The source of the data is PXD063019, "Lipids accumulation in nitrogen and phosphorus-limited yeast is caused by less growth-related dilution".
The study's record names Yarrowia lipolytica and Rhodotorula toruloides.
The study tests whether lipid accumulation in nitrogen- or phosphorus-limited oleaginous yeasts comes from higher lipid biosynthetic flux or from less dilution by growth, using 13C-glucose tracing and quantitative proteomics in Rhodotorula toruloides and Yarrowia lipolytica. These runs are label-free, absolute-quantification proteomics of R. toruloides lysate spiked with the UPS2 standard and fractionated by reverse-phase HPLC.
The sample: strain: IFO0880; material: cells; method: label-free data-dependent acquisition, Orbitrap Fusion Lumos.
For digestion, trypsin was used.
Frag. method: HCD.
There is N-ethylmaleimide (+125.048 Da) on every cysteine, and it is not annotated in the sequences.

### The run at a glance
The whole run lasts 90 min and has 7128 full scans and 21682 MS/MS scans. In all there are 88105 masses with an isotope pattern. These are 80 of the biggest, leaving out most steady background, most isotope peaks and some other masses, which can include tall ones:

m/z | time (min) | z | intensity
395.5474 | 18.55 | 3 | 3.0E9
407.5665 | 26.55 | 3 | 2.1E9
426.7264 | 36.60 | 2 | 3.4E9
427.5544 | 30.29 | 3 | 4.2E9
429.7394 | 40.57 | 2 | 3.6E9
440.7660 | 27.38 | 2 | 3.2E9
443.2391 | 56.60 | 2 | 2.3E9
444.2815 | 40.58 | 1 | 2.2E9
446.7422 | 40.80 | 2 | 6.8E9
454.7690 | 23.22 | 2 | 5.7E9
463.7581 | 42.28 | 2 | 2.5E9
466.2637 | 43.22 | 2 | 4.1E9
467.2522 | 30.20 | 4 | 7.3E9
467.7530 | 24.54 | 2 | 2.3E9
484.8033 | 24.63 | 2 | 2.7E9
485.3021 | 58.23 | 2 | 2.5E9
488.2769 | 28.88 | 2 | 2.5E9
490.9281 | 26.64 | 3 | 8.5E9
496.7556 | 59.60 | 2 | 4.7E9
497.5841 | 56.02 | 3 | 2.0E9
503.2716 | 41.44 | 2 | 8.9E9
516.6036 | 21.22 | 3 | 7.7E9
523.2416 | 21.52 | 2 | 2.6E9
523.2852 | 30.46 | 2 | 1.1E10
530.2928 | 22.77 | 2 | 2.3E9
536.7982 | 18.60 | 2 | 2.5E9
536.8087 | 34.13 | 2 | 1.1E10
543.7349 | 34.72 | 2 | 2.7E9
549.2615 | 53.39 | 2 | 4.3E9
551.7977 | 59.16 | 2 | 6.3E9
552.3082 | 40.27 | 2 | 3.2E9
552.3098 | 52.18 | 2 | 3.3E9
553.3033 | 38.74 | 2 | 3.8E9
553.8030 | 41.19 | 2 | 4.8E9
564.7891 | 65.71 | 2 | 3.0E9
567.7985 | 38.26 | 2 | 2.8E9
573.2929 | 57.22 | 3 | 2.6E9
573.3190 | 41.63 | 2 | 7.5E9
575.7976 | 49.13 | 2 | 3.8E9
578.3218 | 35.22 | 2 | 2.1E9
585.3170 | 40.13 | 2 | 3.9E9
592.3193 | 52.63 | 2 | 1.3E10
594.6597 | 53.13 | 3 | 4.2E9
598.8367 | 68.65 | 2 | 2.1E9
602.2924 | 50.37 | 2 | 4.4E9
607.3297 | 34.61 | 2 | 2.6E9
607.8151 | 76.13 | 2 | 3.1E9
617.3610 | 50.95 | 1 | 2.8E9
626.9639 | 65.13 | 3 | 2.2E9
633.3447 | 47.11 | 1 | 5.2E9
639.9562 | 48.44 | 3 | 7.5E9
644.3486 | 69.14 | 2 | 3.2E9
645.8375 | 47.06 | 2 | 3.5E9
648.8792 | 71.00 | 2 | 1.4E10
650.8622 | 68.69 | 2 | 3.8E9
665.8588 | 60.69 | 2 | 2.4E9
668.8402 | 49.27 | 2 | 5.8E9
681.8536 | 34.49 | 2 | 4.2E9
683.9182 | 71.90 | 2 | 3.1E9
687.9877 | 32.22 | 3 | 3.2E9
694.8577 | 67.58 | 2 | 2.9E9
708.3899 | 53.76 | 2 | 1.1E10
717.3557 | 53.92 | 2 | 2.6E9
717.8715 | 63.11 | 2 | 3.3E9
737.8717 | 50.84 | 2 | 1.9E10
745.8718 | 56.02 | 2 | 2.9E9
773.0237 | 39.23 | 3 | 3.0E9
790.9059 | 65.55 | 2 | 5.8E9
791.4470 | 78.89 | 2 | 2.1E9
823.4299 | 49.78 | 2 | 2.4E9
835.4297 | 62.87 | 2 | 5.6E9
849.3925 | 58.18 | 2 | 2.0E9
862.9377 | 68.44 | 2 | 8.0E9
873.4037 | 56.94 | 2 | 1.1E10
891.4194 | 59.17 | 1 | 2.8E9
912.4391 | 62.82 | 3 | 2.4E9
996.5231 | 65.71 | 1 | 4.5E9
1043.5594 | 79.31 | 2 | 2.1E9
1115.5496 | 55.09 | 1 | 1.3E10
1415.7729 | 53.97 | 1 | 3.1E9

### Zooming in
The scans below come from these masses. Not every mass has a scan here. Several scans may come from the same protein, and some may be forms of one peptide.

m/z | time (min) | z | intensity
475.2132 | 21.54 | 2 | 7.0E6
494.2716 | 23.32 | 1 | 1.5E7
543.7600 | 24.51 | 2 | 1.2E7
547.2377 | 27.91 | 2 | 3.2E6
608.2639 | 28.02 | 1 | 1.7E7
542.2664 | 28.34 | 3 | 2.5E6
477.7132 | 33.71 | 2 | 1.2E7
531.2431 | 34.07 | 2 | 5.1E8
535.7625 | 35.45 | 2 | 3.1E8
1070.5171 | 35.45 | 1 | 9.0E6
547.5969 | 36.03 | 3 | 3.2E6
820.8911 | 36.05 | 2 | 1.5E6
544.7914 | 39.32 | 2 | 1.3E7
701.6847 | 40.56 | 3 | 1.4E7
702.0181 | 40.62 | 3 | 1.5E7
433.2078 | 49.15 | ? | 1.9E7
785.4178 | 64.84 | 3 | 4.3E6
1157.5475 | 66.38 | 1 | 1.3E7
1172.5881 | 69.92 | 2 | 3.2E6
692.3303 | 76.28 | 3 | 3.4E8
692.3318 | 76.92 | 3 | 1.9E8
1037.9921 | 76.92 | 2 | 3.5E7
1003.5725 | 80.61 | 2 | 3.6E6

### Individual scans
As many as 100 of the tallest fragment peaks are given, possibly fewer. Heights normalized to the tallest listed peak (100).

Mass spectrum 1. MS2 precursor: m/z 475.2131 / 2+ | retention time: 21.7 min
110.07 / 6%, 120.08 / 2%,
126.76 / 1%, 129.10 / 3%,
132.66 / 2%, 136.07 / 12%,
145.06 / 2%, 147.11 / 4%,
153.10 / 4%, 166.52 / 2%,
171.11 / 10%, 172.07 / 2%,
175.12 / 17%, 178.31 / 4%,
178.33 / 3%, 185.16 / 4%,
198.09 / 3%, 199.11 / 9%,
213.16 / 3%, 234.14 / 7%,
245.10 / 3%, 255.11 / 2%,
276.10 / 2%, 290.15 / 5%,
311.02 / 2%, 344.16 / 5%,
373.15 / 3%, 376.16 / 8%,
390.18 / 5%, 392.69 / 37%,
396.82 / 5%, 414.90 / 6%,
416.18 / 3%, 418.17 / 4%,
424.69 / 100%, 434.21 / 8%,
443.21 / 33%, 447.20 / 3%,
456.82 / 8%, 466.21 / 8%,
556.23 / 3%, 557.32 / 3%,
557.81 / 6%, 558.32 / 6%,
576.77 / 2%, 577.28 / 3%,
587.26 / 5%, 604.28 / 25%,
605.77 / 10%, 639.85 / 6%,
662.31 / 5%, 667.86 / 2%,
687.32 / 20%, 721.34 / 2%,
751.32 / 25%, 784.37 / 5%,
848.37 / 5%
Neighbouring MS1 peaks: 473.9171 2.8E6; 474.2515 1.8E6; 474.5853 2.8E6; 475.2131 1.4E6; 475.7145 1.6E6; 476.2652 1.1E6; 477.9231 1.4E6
Ion assignments: 175.12 y1 +R | 290.15 y2 +D | 604.28 y4 +QW | 751.32 y5 +M(ox) | 376.16 y5++ | 848.37 y6 +P | 424.69 y6++ | 199.11 b2 +TP | 587.26 y4-NH3 | 687.32 y5-CH4SO | 344.16 y5-CH4SO++ | 784.37 y6-CH4SO | 392.69 y6-CH4SO++ | 416.18 y6-NH3++ | 171.11 a2 | 443.21 precursor-CH4SO++ | 466.21 precursor-H2O++ | 245.10 internal PM(ox) | 276.10 internal M(ox)Q | 373.15 internal PM(ox)Q
Candidate: TPM(ox)QWDR (very likely, 95%)

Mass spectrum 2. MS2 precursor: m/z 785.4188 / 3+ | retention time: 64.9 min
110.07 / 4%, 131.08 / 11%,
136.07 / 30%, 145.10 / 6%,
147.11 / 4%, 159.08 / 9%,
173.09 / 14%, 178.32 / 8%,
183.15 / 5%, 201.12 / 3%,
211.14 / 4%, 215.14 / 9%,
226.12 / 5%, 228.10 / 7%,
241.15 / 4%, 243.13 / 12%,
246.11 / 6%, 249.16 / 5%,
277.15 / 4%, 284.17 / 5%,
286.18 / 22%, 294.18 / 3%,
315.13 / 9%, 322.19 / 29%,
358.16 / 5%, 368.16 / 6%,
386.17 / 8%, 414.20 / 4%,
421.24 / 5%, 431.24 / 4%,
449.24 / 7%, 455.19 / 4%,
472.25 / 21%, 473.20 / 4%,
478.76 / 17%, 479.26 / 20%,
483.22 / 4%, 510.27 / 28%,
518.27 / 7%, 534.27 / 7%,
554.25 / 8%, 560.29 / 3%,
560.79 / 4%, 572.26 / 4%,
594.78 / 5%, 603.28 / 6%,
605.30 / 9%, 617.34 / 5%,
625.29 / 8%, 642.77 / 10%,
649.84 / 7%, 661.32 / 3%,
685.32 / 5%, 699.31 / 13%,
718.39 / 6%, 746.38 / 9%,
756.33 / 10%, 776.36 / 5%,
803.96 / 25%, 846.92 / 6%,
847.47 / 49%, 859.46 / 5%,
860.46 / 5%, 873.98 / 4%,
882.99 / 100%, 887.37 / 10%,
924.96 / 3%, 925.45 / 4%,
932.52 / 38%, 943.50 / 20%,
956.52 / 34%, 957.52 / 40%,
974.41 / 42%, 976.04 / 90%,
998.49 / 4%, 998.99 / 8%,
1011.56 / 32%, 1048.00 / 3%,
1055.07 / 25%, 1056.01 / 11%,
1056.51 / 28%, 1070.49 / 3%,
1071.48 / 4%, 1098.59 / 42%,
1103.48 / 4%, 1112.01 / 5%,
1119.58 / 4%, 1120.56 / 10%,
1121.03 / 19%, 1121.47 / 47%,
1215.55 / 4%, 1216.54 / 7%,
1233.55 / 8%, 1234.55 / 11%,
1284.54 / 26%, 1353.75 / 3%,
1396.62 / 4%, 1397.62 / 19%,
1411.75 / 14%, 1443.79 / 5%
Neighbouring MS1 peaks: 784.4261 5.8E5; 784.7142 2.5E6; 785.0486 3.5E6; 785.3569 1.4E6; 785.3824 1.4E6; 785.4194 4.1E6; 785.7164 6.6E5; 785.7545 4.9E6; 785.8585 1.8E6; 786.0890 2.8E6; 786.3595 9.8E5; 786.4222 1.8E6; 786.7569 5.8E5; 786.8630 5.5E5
Ion assignments: 322.19 y2 +FR | 534.27 y4 +PD | 605.30 y5 +A | 718.39 y6 +L | 943.50 y8 +PQ | 472.25 y8++ | 1353.75 y12 | 803.96 y14++ +PR | 847.47 y15++ +S | 882.99 y16++ +A | 932.52 y17++ +V | 976.04 y18++ +S | 1011.56 y19++ +A | 1055.07 y20++ +S | 1098.59 y21++ +S | 159.08 b2 +SA | 246.11 b3 +S | 661.32 b8 | 1411.75 b15 | 873.98 y16-H2O++ | 228.10 b3-H2O | 315.13 b4-H2O | 386.17 b5-H2O | 473.20 b6-H2O | 572.26 b7-H2O | 131.08 a2 | 215.14 internal LT | 226.12 internal PQ
Candidate: SASSASVASPRPVLTPQLAPDFR (near certain, 99%)

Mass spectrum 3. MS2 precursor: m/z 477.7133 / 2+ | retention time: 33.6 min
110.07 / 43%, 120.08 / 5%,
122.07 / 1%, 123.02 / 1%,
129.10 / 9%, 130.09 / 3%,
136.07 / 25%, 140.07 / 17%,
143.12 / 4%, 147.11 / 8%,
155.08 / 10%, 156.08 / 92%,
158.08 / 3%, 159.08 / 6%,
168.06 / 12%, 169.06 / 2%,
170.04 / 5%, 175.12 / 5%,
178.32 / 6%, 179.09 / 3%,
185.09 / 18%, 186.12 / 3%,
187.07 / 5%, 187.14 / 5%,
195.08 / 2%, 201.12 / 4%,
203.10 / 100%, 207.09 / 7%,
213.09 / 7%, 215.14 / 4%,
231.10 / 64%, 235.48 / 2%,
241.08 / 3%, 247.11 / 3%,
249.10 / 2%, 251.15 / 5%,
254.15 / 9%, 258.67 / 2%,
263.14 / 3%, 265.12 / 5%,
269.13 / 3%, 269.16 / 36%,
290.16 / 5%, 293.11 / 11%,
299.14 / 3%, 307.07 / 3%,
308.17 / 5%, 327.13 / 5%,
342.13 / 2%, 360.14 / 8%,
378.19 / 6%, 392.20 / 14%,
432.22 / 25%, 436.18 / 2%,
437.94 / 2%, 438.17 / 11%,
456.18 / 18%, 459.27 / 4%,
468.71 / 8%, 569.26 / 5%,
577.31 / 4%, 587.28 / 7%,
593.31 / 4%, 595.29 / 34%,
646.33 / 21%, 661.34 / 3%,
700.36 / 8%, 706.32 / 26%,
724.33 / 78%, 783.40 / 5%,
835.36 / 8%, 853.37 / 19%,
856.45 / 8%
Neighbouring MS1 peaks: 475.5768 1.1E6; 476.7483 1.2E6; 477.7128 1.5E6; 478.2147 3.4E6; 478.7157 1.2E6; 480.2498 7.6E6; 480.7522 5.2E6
Ion assignments: 156.08 y1 +H | 269.16 y2 +L | 432.22 y3 +Y | 595.29 y4 +Y | 724.33 y5 +E | 853.37 y6 +E | 231.10 b2 +TE | 360.14 b3 +E | 251.15 y2-H2O | 706.32 y5-H2O | 835.36 y6-H2O | 213.09 b2-H2O | 342.13 b3-H2O | 203.10 a2 | 468.71 precursor-H2O++ | 265.12 internal EY-CO | 293.11 internal EY | 299.14 internal YY-CO | 327.13 internal YY | 456.18 internal EYY | 110.07 immonium H | 136.07 immonium Y
Candidate: TEEYYLH (near certain, 99%)

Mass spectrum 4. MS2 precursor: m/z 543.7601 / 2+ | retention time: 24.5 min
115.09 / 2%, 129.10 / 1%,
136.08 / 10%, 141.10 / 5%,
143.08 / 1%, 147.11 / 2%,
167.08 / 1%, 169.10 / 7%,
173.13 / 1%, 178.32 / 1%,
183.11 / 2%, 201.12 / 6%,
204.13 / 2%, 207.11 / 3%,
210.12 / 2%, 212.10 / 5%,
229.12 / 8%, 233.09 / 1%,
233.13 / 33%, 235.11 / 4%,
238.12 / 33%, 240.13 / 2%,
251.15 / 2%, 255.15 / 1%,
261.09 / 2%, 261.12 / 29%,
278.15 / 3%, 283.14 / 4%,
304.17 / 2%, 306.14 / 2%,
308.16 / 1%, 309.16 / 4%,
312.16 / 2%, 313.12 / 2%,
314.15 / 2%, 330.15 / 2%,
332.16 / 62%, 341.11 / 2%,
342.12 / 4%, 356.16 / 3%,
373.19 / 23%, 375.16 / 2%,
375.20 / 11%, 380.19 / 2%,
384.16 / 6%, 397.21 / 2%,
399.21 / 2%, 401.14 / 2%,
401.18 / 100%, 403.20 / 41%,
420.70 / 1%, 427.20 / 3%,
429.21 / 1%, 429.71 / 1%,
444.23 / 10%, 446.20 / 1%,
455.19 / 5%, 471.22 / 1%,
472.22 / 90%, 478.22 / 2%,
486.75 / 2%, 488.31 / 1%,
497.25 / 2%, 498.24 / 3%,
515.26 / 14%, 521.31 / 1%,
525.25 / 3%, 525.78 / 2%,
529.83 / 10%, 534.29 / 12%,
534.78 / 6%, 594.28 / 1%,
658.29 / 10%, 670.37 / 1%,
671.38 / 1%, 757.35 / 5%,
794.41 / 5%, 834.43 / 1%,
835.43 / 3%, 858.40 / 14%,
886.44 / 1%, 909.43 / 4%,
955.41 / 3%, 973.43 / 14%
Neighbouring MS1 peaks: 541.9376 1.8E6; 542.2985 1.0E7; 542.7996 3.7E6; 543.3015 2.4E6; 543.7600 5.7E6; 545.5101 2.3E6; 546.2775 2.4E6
Ion assignments: 147.11 y1 +K | 397.21 y3 +YS | 658.29 y5 +NM(ox) | 757.35 y6 +V | 858.40 y7 +T | 429.71 y7++ | 973.43 y8 +D | 229.12 b2 +ID | 129.10 y1-H2O | 594.28 y5-CH4SO | 794.41 y7-CH4SO | 420.70 y7-H2O++ | 909.43 y8-CH4SO | 955.41 y8-H2O | 478.22 y8-H2O++ | 312.16 b3-H2O | 201.12 a2 | 136.08 immonium Y
Candidate: IDTVNM(ox)YSK (very likely, 90%)

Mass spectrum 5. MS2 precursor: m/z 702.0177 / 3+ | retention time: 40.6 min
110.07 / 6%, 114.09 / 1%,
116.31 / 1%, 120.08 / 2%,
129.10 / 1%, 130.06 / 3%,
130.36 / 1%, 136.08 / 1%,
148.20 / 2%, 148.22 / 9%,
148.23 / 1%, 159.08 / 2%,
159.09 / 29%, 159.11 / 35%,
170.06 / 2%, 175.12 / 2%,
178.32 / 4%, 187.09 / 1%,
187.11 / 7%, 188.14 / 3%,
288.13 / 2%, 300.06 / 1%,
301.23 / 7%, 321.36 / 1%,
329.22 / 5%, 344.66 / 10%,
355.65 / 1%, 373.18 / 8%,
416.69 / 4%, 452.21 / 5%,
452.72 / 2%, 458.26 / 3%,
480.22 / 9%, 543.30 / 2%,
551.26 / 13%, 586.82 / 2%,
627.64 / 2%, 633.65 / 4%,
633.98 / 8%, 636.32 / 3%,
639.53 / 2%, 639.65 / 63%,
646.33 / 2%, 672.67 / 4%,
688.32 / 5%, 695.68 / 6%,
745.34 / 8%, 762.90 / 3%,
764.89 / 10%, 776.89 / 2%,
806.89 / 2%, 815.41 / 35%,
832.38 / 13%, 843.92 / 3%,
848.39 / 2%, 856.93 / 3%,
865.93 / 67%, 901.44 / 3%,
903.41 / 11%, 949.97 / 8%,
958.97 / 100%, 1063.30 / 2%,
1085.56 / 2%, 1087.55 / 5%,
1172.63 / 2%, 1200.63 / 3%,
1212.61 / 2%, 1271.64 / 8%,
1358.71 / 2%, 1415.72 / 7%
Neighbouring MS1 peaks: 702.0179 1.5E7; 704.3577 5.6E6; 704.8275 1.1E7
Ion assignments: 175.12 y1 +R | 480.22 y4 +SMS | 551.26 y5 +A | 688.32 y6 +H | 344.66 y6++ | 745.34 y7 +G | 373.18 y7++ | 832.38 y8 +S | 416.69 y8++ | 903.41 y9 +A | 452.21 y9++ | 1271.64 y13 | 636.32 y13++ | 764.89 y15++ +TR | 815.41 y16++ +T | 865.93 y17++ +T | 958.97 y18++ +W | 639.65 y18+++ | 672.67 y19+++ +V | 187.11 b2 +SV | 1087.55 b10 | 1200.63 b11 +I | 1358.71 b13 +AS | 1415.72 b14 +G | 776.89 b15++ +H | 806.89 y16-NH3++ | 856.93 y17-H2O++ | 949.97 y18-H2O++ | 159.11 a2 | 695.68 precursor-H2O+++ | 159.08 internal AS | 288.13 internal WT | 110.07 immonium H | 159.09 immonium W
Candidate: SVWTTTRPASIASGHASMSR with an M+1 precursor (near certain, 99%)

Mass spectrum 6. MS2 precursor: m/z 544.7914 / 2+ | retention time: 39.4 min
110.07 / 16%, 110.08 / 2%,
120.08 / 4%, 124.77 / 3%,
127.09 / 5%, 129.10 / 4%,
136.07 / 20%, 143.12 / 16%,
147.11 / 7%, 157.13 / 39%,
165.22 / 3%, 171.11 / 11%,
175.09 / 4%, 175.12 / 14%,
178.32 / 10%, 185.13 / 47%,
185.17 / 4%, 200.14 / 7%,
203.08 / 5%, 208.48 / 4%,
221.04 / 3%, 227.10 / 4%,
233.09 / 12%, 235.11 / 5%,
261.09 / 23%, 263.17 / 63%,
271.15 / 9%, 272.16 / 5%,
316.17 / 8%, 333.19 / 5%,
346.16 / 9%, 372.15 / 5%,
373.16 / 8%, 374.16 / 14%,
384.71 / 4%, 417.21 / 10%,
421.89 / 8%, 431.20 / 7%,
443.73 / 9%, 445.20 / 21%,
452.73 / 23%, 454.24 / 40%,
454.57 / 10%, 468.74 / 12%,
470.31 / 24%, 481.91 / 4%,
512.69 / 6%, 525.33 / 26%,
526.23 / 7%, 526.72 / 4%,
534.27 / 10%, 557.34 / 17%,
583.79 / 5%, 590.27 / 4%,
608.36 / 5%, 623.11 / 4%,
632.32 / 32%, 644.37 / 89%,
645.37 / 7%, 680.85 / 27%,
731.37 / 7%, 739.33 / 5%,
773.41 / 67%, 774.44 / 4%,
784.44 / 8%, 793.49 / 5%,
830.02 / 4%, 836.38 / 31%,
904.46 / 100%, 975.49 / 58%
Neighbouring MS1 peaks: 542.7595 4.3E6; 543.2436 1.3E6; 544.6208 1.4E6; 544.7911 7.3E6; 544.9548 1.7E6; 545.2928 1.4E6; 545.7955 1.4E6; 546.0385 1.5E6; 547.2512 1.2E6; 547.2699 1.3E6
Ion assignments: 175.12 y1 +R | 470.31 y4 +PVV | 557.34 y5 +S | 644.37 y6 +S | 773.41 y7 +E | 904.46 y8 +M | 452.73 y8++ | 975.49 y9 +A | 185.13 b2 +IA | 316.17 b3 +M | 443.73 y8-H2O++ | 157.13 a2 | 175.09 internal AM-CO | 203.08 internal AM | 233.09 internal ME-CO | 261.09 internal ME
Candidate: IAMESSPVVR (near certain, 99%)

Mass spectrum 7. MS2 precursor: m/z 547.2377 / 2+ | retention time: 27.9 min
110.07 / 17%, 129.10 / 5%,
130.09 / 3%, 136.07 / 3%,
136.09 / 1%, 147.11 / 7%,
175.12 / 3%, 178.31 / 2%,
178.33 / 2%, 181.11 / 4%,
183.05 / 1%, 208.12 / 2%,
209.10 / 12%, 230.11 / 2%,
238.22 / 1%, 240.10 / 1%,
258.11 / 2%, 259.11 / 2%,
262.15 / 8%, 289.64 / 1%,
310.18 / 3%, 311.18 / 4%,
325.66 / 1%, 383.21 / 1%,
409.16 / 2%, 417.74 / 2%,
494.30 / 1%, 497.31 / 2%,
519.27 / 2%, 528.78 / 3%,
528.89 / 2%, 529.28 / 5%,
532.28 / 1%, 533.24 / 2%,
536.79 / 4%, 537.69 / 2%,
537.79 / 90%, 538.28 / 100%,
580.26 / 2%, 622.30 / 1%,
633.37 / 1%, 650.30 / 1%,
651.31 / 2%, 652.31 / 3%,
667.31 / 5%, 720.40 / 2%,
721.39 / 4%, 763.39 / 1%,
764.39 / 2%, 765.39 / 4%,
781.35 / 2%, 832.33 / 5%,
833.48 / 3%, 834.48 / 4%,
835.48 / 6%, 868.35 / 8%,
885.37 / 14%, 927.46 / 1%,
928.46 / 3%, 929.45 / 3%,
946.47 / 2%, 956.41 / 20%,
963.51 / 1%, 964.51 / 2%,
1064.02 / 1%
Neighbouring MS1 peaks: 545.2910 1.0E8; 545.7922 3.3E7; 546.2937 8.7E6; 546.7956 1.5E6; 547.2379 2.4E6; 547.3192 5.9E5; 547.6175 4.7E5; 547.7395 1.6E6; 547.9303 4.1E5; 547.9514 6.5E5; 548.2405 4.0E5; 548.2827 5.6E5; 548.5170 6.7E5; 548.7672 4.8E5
Ion assignments: 175.12 y1 +R | 262.15 y2 +S | 667.31 y5 +FEE | 885.37 y6 +W(diox) | 956.41 y7 +A | 209.10 b2 +HA | 832.33 b6 | 868.35 y6-NH3 | 409.16 b3-H2O | 181.11 a2 | 110.07 immonium H
Candidate: HAW(diox)FEESR (very likely, 90%)

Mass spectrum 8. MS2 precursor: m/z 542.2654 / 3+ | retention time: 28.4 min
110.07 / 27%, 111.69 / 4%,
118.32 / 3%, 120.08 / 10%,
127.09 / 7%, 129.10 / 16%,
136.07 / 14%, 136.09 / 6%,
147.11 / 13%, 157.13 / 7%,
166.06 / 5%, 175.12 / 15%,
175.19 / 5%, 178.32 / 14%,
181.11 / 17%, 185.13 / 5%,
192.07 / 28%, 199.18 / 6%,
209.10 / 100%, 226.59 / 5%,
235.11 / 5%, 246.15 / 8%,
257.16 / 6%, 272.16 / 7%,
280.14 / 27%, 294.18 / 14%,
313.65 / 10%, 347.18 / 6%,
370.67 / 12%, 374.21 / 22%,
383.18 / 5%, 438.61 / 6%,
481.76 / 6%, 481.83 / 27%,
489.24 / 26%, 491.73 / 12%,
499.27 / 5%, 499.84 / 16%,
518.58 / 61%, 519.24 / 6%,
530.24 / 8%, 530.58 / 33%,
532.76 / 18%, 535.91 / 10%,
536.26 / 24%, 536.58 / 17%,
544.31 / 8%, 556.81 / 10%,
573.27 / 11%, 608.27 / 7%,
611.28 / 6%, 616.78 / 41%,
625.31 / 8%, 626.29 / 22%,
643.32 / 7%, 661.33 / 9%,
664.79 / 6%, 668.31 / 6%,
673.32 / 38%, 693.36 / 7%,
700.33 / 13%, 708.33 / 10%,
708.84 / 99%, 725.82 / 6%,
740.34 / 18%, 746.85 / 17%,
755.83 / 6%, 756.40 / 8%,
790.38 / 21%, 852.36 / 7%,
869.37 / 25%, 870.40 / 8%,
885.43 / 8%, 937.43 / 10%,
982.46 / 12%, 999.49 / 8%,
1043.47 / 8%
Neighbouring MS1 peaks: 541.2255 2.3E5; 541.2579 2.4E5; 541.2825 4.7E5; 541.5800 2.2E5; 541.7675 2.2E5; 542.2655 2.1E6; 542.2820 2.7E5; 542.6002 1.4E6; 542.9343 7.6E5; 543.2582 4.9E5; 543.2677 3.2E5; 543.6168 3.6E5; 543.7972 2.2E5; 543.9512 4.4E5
Ion assignments: 175.12 y1 +R | 246.15 y2 +A | 374.21 y3 +Q | 489.24 y4 +D | 626.29 y5 +H | 313.65 y5++ | 740.34 y6 +N | 370.67 y6++ | 869.37 y7 +E | 982.46 y8 +I | 491.73 y8++ | 573.27 y9++ +Y | 616.78 y10++ +S | 673.32 y11++ +L | 708.84 y12++ +A | 518.58 y13+++ +H | 209.10 b2 +AH | 280.14 b3 +A | 643.32 b6 +LSY | 756.40 b7 +I | 885.43 b8 +E | 999.49 b9 +N | 725.82 b13++ | 852.36 y7-NH3 | 608.27 y10-NH3++ | 700.33 y12-NH3++ | 625.31 b6-H2O | 181.11 a2 | 536.26 precursor-H2O+++ | 536.58 precursor-NH3+++ | 157.13 internal AL-CO | 185.13 internal AL | 272.16 internal ALS | 110.07 immonium H | 136.07 immonium Y
Candidate: AHALSYIENHDQAR (near certain, 99%)

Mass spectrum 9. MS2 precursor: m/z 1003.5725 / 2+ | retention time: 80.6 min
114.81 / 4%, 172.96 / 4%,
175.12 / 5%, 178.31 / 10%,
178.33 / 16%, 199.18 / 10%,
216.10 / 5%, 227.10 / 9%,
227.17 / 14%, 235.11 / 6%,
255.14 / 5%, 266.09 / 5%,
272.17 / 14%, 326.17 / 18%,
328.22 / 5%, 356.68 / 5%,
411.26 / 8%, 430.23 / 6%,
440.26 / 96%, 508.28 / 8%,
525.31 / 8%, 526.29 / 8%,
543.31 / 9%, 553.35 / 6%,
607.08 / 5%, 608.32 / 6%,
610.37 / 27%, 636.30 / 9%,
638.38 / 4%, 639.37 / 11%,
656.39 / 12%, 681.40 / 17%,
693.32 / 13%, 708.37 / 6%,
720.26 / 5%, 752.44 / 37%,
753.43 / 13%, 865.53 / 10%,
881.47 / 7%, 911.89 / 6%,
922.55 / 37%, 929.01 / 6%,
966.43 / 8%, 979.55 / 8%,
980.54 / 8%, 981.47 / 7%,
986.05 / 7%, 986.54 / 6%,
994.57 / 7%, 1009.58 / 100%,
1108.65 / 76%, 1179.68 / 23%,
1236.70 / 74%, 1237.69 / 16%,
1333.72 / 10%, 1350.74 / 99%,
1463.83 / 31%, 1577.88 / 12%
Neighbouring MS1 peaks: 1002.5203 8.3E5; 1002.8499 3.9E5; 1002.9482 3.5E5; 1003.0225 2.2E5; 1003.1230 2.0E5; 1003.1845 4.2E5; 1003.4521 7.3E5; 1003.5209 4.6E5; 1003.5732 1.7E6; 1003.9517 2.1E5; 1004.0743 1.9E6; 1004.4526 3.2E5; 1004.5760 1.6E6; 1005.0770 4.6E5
Ion assignments: 175.12 y1 +R | 272.17 y2 +P | 440.26 y4 +PA | 553.35 y5 +I | 610.37 y6 +G | 681.40 y7 +A | 752.44 y8 +A | 922.55 y10 +GI | 1009.58 y11 +S | 1108.65 y12 +V | 1179.68 y13 +A | 1236.70 y14 +G | 1350.74 y15 +N | 1463.83 y16 +L | 1577.88 y17 +N | 227.17 b2 +LL | 328.22 b3 +T | 543.31 b5 +TN | 656.39 b6 +L | 255.14 y2-NH3 | 1333.72 y15-NH3 | 411.26 b4-H2O | 525.31 b5-H2O | 526.29 b5-NH3 | 639.37 b6-NH3 | 881.47 b9-NH3 | 979.55 b10-H2O | 980.54 b10-NH3 | 1237.69 b13-NH3 | 199.18 a2 | 994.57 precursor-H2O++ | 216.10 internal TN | 430.23 internal LTTN
Candidate: LLTTNLNGAVSGIAAGIPAPR (near certain, 99%)

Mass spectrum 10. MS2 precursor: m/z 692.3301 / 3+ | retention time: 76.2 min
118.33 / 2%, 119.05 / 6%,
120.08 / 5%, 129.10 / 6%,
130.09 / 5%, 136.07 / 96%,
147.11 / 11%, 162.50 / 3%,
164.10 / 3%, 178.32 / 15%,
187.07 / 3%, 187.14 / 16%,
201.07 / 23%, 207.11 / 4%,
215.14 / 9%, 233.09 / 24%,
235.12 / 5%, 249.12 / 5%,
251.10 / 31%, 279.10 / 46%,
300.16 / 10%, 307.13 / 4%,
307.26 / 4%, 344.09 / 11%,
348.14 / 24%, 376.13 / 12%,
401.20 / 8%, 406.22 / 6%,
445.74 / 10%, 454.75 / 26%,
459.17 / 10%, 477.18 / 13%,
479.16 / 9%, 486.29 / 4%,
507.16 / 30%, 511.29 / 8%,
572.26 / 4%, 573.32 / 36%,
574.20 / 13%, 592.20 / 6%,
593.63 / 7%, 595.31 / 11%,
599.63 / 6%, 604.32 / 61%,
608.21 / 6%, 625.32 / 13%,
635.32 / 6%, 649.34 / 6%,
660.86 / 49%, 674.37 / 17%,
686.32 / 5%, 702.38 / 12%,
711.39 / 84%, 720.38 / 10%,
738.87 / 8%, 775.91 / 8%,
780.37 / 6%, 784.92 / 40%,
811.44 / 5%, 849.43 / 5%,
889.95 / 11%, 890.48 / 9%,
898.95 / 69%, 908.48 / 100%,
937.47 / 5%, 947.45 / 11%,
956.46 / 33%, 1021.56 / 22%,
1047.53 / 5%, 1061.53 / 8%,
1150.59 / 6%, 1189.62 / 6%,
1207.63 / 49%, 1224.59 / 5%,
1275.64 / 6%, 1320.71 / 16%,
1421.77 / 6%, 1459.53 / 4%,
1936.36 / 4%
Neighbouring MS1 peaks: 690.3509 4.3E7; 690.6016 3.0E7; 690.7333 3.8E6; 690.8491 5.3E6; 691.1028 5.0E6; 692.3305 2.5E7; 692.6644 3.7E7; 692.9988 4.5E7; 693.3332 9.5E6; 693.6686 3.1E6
Ion assignments: 147.11 y1 +K | 573.32 y5 | 674.37 y6 +T | 811.44 y7 +H | 406.22 y7++ | 908.48 y8 +P | 454.75 y8++ | 1021.56 y9 +L | 511.29 y9++ | 1207.63 y11 +GE | 604.32 y11++ | 1320.71 y12 +I | 660.86 y12++ | 1421.77 y13 +T | 711.39 y13++ | 784.92 y14++ +F | 898.95 y15++ +C | 599.63 y15+++ | 956.46 y16++ +D | 279.10 b2 +YD | 507.16 b3 +C | 129.10 y1-H2O | 130.09 y1-NH3 | 890.48 y8-H2O | 445.74 y8-H2O++ | 1189.62 y11-H2O | 595.31 y11-H2O++ | 702.38 y13-H2O++ | 775.91 y14-H2O++ | 889.95 y15-H2O++ | 947.45 y16-H2O++ | 251.10 a2 | 479.16 a3 | 686.32 precursor-H2O+++ | 187.07 internal GE | 187.14 internal TI-CO | 215.14 internal TI | 235.12 internal PH | 249.12 internal FT | 300.16 internal IGE | 344.09 internal DC | 348.14 internal CF-CO | 376.13 internal CF | 401.20 internal TIGE | 477.18 internal CFT | 592.20 internal DCFT | 120.08 immonium F | 136.07 immonium Y
Candidate: YDCFTIGELPHTPSLEK (near certain, 99%)

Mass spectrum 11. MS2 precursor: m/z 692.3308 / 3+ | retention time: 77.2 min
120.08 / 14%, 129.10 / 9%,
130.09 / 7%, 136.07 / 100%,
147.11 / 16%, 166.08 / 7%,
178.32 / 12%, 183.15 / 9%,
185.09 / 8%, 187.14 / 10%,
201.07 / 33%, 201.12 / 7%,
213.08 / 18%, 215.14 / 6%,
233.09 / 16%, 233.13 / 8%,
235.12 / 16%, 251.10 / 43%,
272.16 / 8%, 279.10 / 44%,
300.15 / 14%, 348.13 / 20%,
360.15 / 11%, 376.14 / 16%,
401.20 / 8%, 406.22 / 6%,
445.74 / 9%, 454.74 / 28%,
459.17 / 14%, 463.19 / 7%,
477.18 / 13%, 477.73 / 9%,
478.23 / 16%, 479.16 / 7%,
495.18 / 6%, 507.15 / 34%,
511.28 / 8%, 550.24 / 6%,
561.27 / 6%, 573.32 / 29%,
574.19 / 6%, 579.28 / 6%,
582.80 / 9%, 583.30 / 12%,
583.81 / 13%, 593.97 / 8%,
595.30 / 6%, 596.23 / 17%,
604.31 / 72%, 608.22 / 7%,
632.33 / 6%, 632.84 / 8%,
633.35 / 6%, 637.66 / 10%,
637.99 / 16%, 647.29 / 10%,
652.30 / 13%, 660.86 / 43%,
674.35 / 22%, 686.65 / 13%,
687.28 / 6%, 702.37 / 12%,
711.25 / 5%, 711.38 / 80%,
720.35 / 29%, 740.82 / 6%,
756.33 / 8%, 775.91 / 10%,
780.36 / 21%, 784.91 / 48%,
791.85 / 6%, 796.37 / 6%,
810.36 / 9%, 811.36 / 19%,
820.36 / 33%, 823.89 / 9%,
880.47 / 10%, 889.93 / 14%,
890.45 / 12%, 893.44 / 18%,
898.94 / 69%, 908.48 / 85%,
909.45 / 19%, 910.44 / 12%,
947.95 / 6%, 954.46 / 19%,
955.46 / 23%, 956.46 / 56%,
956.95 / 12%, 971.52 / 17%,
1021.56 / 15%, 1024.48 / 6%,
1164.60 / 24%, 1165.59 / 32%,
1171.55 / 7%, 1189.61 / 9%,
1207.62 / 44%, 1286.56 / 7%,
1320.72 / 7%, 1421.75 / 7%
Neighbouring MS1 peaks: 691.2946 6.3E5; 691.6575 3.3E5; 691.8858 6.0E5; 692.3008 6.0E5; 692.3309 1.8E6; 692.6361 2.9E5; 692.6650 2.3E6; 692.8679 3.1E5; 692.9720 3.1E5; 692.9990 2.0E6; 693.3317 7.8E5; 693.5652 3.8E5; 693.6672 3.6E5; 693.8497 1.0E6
Same precursor as scan 10. The peaks in common include scan 10's y11, y11++, y12++, y13, y13++, y14++, y15++ and y16++.
Ion assignments: 147.11 y1 +K | 573.32 y5 | 406.22 y7++ +HT | 908.48 y8 +P | 454.74 y8++ | 1021.56 y9 +L | 511.28 y9++ | 1207.62 y11 +GE | 604.31 y11++ | 660.86 y12++ +I | 1421.75 y13 +T | 711.38 y13++ | 784.91 y14++ +F | 898.94 y15++ +C | 956.46 y16++ +D | 279.10 b2 +YD | 507.15 b3 +C | 129.10 y1-H2O | 130.09 y1-NH3 | 445.74 y8-H2O++ | 1189.61 y11-H2O | 702.37 y13-H2O++ | 775.91 y14-H2O++ | 889.93 y15-H2O++ | 947.95 y16-NH3++ | 251.10 a2 | 479.16 a3 | 686.65 precursor-NH3+++ | 185.09 internal PS | 187.14 internal TI-CO | 201.12 internal SL | 215.14 internal TI | 235.12 internal PH | 272.16 internal TIG | 300.15 internal IGE | 401.20 internal TIGE | 459.17 internal CFT-H2O | 477.18 internal CFT | 120.08 immonium F | 136.07 immonium Y
Candidate: YDCFTIGELPHTPSLEK (near certain, 99%)

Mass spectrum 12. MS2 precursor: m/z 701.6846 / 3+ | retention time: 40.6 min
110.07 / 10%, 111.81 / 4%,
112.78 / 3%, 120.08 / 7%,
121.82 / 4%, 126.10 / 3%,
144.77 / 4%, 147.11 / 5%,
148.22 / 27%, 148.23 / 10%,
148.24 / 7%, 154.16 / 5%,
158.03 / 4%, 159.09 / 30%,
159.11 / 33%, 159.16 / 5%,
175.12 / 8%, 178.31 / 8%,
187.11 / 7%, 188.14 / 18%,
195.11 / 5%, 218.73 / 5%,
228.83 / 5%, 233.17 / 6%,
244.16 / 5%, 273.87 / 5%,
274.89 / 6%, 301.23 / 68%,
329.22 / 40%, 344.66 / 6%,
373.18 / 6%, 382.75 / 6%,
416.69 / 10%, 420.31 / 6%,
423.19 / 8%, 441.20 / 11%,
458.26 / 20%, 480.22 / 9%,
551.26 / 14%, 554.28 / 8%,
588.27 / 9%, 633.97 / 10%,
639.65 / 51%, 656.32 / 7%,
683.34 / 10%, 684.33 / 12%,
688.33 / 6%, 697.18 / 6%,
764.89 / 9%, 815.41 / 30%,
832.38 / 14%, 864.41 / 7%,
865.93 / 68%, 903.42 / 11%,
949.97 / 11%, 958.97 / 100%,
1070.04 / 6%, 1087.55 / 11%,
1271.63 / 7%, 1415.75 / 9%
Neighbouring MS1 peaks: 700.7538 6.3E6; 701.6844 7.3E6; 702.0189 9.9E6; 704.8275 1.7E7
Ion assignments: 175.12 y1 +R | 480.22 y4 +SMS | 551.26 y5 +A | 344.66 y6++ +H | 373.18 y7++ +G | 832.38 y8 +S | 416.69 y8++ | 903.42 y9 +A | 1271.63 y13 | 764.89 y15++ +TR | 815.41 y16++ +T | 865.93 y17++ +T | 958.97 y18++ +W | 639.65 y18+++ | 187.11 b2 +SV | 1087.55 b10 | 1415.75 b14 | 949.97 y18-H2O++ | 159.11 a2 | 110.07 immonium H | 159.09 immonium W
Candidate: SVWTTTRPASIASGHASMSR (near certain, 99%)

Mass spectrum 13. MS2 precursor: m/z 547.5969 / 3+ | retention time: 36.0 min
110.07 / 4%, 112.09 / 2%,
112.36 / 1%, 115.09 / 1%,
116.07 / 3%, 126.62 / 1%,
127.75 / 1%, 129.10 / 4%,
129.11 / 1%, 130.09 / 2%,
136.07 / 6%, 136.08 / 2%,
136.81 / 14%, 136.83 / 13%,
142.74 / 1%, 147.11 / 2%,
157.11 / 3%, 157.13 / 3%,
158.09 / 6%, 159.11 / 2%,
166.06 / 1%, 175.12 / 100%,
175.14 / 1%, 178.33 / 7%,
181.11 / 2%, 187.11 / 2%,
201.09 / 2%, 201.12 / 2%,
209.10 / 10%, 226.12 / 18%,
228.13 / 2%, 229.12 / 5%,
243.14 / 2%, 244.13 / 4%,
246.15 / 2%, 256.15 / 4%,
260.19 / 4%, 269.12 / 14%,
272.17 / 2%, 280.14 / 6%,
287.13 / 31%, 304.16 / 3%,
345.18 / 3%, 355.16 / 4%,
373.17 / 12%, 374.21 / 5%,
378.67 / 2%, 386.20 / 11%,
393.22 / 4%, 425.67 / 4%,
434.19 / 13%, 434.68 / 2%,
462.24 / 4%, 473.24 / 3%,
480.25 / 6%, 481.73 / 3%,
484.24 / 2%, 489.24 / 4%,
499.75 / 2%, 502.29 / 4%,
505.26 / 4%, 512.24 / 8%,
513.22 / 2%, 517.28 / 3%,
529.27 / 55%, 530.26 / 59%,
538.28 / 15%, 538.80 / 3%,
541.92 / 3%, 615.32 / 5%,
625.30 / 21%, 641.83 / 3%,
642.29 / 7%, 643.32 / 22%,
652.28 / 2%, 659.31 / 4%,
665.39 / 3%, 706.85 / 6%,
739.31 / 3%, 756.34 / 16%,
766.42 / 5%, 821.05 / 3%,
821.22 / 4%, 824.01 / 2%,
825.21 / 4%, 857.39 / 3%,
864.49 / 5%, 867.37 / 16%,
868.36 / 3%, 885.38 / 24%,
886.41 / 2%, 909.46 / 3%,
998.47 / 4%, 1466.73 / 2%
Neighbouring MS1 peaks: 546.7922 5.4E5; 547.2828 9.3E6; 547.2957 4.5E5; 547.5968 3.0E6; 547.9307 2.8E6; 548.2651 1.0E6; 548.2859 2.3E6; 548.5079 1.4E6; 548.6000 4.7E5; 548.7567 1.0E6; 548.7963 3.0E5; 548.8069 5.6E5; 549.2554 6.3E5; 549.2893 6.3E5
Against scan 8, this peptide measures about 15.99 Da heavier. Recurring here: that scan's b2, b3, b6, y1, y2, y3 and y4. Moved by the same mass, divided by the ion's charge: scan 8's y5 to 642.29, y6 to 756.34, y6++ to 378.67, y7 to 885.38, y8 to 998.47.
Ion assignments: 175.12 y1 +R | 246.15 y2 +A | 374.21 y3 +Q | 489.24 y4 +D | 642.29 y5 +H(ox) | 756.34 y6 +N | 378.67 y6++ | 885.38 y7 +E | 998.47 y8 +I | 209.10 b2 +AH | 280.14 b3 +A | 393.22 b4 +L | 480.25 b5 +S | 643.32 b6 +Y | 157.11 y1-H2O | 158.09 y1-NH3 | 739.31 y6-NH3 | 867.37 y7-H2O | 868.36 y7-NH3 | 434.19 y7-H2O++ | 434.68 y7-NH3++ | 462.24 b5-H2O | 625.30 b6-H2O | 181.11 a2 | 615.32 a6 | 541.92 precursor-NH3+++ | 201.12 internal LS | 110.07 immonium H | 112.09 immonium R-NH3 | 129.11 immonium R | 136.07 immonium Y
Candidate: AHALSYIENH(ox)DQAR (very likely, 90%)

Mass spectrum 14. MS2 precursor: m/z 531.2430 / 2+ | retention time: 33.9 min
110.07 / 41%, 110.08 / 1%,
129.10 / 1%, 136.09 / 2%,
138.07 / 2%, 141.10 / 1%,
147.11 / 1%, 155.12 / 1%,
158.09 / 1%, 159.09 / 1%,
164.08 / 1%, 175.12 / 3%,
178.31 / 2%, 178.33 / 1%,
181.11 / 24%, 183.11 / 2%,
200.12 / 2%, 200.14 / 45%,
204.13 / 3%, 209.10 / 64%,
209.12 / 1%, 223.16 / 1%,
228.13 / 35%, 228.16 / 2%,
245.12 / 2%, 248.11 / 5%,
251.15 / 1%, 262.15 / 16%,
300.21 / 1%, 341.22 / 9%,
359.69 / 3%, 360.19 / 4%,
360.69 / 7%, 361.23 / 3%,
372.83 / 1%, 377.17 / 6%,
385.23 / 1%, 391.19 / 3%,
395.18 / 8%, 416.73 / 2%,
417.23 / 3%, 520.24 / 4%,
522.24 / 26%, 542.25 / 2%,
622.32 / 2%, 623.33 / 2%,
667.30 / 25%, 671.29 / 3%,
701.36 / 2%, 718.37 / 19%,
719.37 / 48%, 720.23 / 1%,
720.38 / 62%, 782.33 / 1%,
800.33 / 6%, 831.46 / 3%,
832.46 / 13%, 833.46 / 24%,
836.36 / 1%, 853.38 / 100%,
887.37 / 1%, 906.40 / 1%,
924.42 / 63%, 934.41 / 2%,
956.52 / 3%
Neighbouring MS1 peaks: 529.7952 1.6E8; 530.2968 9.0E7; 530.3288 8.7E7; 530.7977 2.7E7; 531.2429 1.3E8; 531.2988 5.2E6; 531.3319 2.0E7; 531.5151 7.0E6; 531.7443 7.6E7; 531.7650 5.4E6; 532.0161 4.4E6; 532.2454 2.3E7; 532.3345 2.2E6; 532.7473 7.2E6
Relative to scan 7, the neutral mass is about 31.99 Da lighter. Recurring here: scan 7's b2, y1, y2 and y5. Moved by the same mass: that scan's b6 to 800.33, y6 to 853.38, y7 to 924.42.
Ion assignments: 175.12 y1 +R | 262.15 y2 +S | 391.19 y3 +E | 520.24 y4 +E | 667.30 y5 +F | 853.38 y6 +W | 924.42 y7 +A | 209.10 b2 +HA | 395.18 b3 +W | 542.25 b4 +F | 671.29 b5 +E | 800.33 b6 +E | 887.37 b7 +S | 158.09 y1-NH3 | 245.12 y2-NH3 | 836.36 y6-NH3 | 906.40 y7-H2O | 377.17 b3-H2O | 782.33 b6-H2O | 181.11 a2 | 522.24 precursor-H2O++ | 110.07 immonium H | 159.09 immonium W
Candidate: HAWFEESR (near certain, 99%)

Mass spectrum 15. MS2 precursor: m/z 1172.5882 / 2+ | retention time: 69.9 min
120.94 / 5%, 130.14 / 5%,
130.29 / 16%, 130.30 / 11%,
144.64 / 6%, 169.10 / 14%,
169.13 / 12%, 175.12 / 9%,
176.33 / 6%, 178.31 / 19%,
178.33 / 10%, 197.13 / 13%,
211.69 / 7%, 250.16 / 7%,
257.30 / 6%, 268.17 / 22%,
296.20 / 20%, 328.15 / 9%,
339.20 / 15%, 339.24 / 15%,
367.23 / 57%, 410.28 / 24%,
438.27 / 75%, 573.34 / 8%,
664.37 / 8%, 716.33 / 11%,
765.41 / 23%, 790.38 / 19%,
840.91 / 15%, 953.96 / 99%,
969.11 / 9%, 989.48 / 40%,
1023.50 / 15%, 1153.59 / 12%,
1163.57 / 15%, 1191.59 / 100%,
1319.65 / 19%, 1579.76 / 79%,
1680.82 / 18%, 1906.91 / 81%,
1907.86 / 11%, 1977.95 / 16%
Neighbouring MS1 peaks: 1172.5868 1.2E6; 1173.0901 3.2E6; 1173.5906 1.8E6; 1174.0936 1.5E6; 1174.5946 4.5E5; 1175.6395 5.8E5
Ion assignments: 175.12 y1 +R | 1023.50 y9 | 1191.59 y11 +PA | 1319.65 y12 +Q | 1579.76 y14 +PY | 790.38 y14++ | 1680.82 y15 +T | 840.91 y15++ | 1906.91 y17 +PE | 953.96 y17++ | 1977.95 y18 +A | 989.48 y18++ | 169.10 b2 +AP | 268.17 b3 +V | 367.23 b4 +V | 438.27 b5 +A | 765.41 b8 +PET | 1153.59 b11 +PYQ | 250.16 b3-H2O | 339.24 a4 | 410.28 a5 | 1163.57 precursor-H2O++ | 169.13 internal PV-CO | 197.13 internal PV | 296.20 internal PVV | 328.15 internal PET | 716.33 internal PETPYQ
Candidate: APVVAPETPYQPAGQFFTNGPR (very likely, 90%)

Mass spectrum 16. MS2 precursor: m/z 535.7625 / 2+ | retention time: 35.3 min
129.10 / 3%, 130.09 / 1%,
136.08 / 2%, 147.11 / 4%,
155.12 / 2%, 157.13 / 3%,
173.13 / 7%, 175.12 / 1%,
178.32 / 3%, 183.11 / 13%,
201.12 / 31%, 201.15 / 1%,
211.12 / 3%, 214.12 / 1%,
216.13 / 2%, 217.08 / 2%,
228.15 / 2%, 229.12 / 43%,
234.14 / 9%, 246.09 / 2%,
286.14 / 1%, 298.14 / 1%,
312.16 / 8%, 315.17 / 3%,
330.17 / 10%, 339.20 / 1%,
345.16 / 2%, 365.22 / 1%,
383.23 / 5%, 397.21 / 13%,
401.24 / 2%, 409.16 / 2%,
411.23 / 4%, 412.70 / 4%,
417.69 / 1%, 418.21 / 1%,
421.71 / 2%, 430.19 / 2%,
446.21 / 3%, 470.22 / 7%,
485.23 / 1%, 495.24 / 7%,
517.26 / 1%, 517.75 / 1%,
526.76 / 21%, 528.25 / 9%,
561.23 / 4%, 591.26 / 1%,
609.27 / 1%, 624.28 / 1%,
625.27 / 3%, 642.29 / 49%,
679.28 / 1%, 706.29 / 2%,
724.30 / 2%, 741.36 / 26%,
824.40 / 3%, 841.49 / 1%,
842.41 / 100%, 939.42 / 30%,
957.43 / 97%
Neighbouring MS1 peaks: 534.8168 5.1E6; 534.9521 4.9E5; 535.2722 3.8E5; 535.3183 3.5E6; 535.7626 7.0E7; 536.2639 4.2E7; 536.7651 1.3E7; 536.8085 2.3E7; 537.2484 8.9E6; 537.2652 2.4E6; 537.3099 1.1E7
Relative to scan 4, the neutral mass is about 16.00 Da lighter. Recurring here: that scan's b2, y1 and y3. Moved by the same mass, divided by the ion's charge: that scan's y5 to 642.29, y6 to 741.36, y7 to 842.41, y7++ to 421.71, y8 to 957.43.
Ion assignments: 147.11 y1 +K | 234.14 y2 +S | 397.21 y3 +Y | 528.25 y4 +M | 642.29 y5 +N | 741.36 y6 +V | 842.41 y7 +T | 421.71 y7++ | 957.43 y8 +D | 229.12 b2 +ID | 330.17 b3 +T | 129.10 y1-H2O | 130.09 y1-NH3 | 216.13 y2-H2O | 624.28 y5-H2O | 625.27 y5-NH3 | 824.40 y7-H2O | 412.70 y7-H2O++ | 939.42 y8-H2O | 470.22 y8-H2O++ | 312.16 b3-H2O | 411.23 b4-H2O | 201.12 a2 | 526.76 precursor-H2O++ | 214.12 internal VN | 217.08 internal DT | 246.09 internal NM | 315.17 internal TVN | 345.16 internal VNM | 409.16 internal NMY | 430.19 internal DTVN | 446.21 internal TVNM | 136.08 immonium Y
Candidate: IDTVNMYSK (near certain, 99%)

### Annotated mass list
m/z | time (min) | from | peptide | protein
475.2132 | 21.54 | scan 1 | TPM(ox)QWDR | Glycoside hydrolase superfamily (A0A2T0AJ65)
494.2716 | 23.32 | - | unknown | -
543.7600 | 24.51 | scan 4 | IDTVNM(ox)YSK | Glycoside hydrolase superfamily (A0A2T0AJ65)
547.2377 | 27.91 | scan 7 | HAW(diox)FEESR | Glycoside hydrolase superfamily (A0A2T0AJ65)
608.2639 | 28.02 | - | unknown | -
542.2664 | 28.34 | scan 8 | AHALSYIENHDQAR | Glycoside hydrolase superfamily (A0A2T0AJ65)
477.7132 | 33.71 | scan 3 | TEEYYLH | Glycoside hydrolase superfamily (A0A2T0AJ65)
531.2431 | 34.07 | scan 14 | HAWFEESR | Glycoside hydrolase superfamily (A0A2T0AJ65)
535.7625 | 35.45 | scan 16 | IDTVNMYSK | Glycoside hydrolase superfamily (A0A2T0AJ65)
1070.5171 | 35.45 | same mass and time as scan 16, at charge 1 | IDTVNMYSK | Glycoside hydrolase superfamily (A0A2T0AJ65)
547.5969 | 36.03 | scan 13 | AHALSYIENH(ox)DQAR | Glycoside hydrolase superfamily (A0A2T0AJ65)
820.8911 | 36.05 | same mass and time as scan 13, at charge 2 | AHALSYIENH(ox)DQAR | Glycoside hydrolase superfamily (A0A2T0AJ65)
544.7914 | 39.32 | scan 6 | IAMESSPVVR | Proteophosphoglycan ppg4 (A0A2T0ABL5)
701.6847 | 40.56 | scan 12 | SVWTTTRPASIASGHASMSR | FGENESH: predicted gene_9.412 protein (A0A0K3CL74)
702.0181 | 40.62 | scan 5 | SVWTTTRPASIASGHASMSR with an M+1 precursor | FGENESH: predicted gene_9.412 protein (A0A0K3CL74)
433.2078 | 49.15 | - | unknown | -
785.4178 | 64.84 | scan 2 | SASSASVASPRPVLTPQLAPDFR | FGENESH: predicted gene_9.412 protein (A0A0K3CL74)
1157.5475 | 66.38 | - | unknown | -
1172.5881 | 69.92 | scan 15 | APVVAPETPYQPAGQFFTNGPR | Glycoside hydrolase superfamily (A0A2T0AJ65)
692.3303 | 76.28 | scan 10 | YDCFTIGELPHTPSLEK | Glycoside hydrolase superfamily (A0A2T0AJ65)
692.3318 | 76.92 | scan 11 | YDCFTIGELPHTPSLEK | Glycoside hydrolase superfamily (A0A2T0AJ65)
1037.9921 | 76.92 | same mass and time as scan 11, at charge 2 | YDCFTIGELPHTPSLEK | Glycoside hydrolase superfamily (A0A2T0AJ65)
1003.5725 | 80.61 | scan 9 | LLTTNLNGAVSGIAAGIPAPR | Proteophosphoglycan ppg4 (A0A2T0ABL5)

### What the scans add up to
- Scans 1, 3, 4, 7, 8, 10, 11, 13, 14, 15 and 16: 7 peptides of Glycoside hydrolase superfamily (AAT19DRAFT_9135, A0A2T0AJ65). These scans cover residues 118-125, 169-175, 213-221, 228-249, 265-281, 340-353 and 449-455 of its 589 residues.
- Scans 2, 5 and 12: 2 peptides of FGENESH: predicted gene_9.412 protein (FGENESH: predicted gene_9.412, A0A0K3CL74). These scans cover residues 787-806 and 818-840 of its 1085 residues.
- Scans 6 and 9: 2 peptides of Proteophosphoglycan ppg4 (AAT19DRAFT_14409, A0A2T0ABL5). These scans cover residues 433-453 and 590-599 of its 945 residues.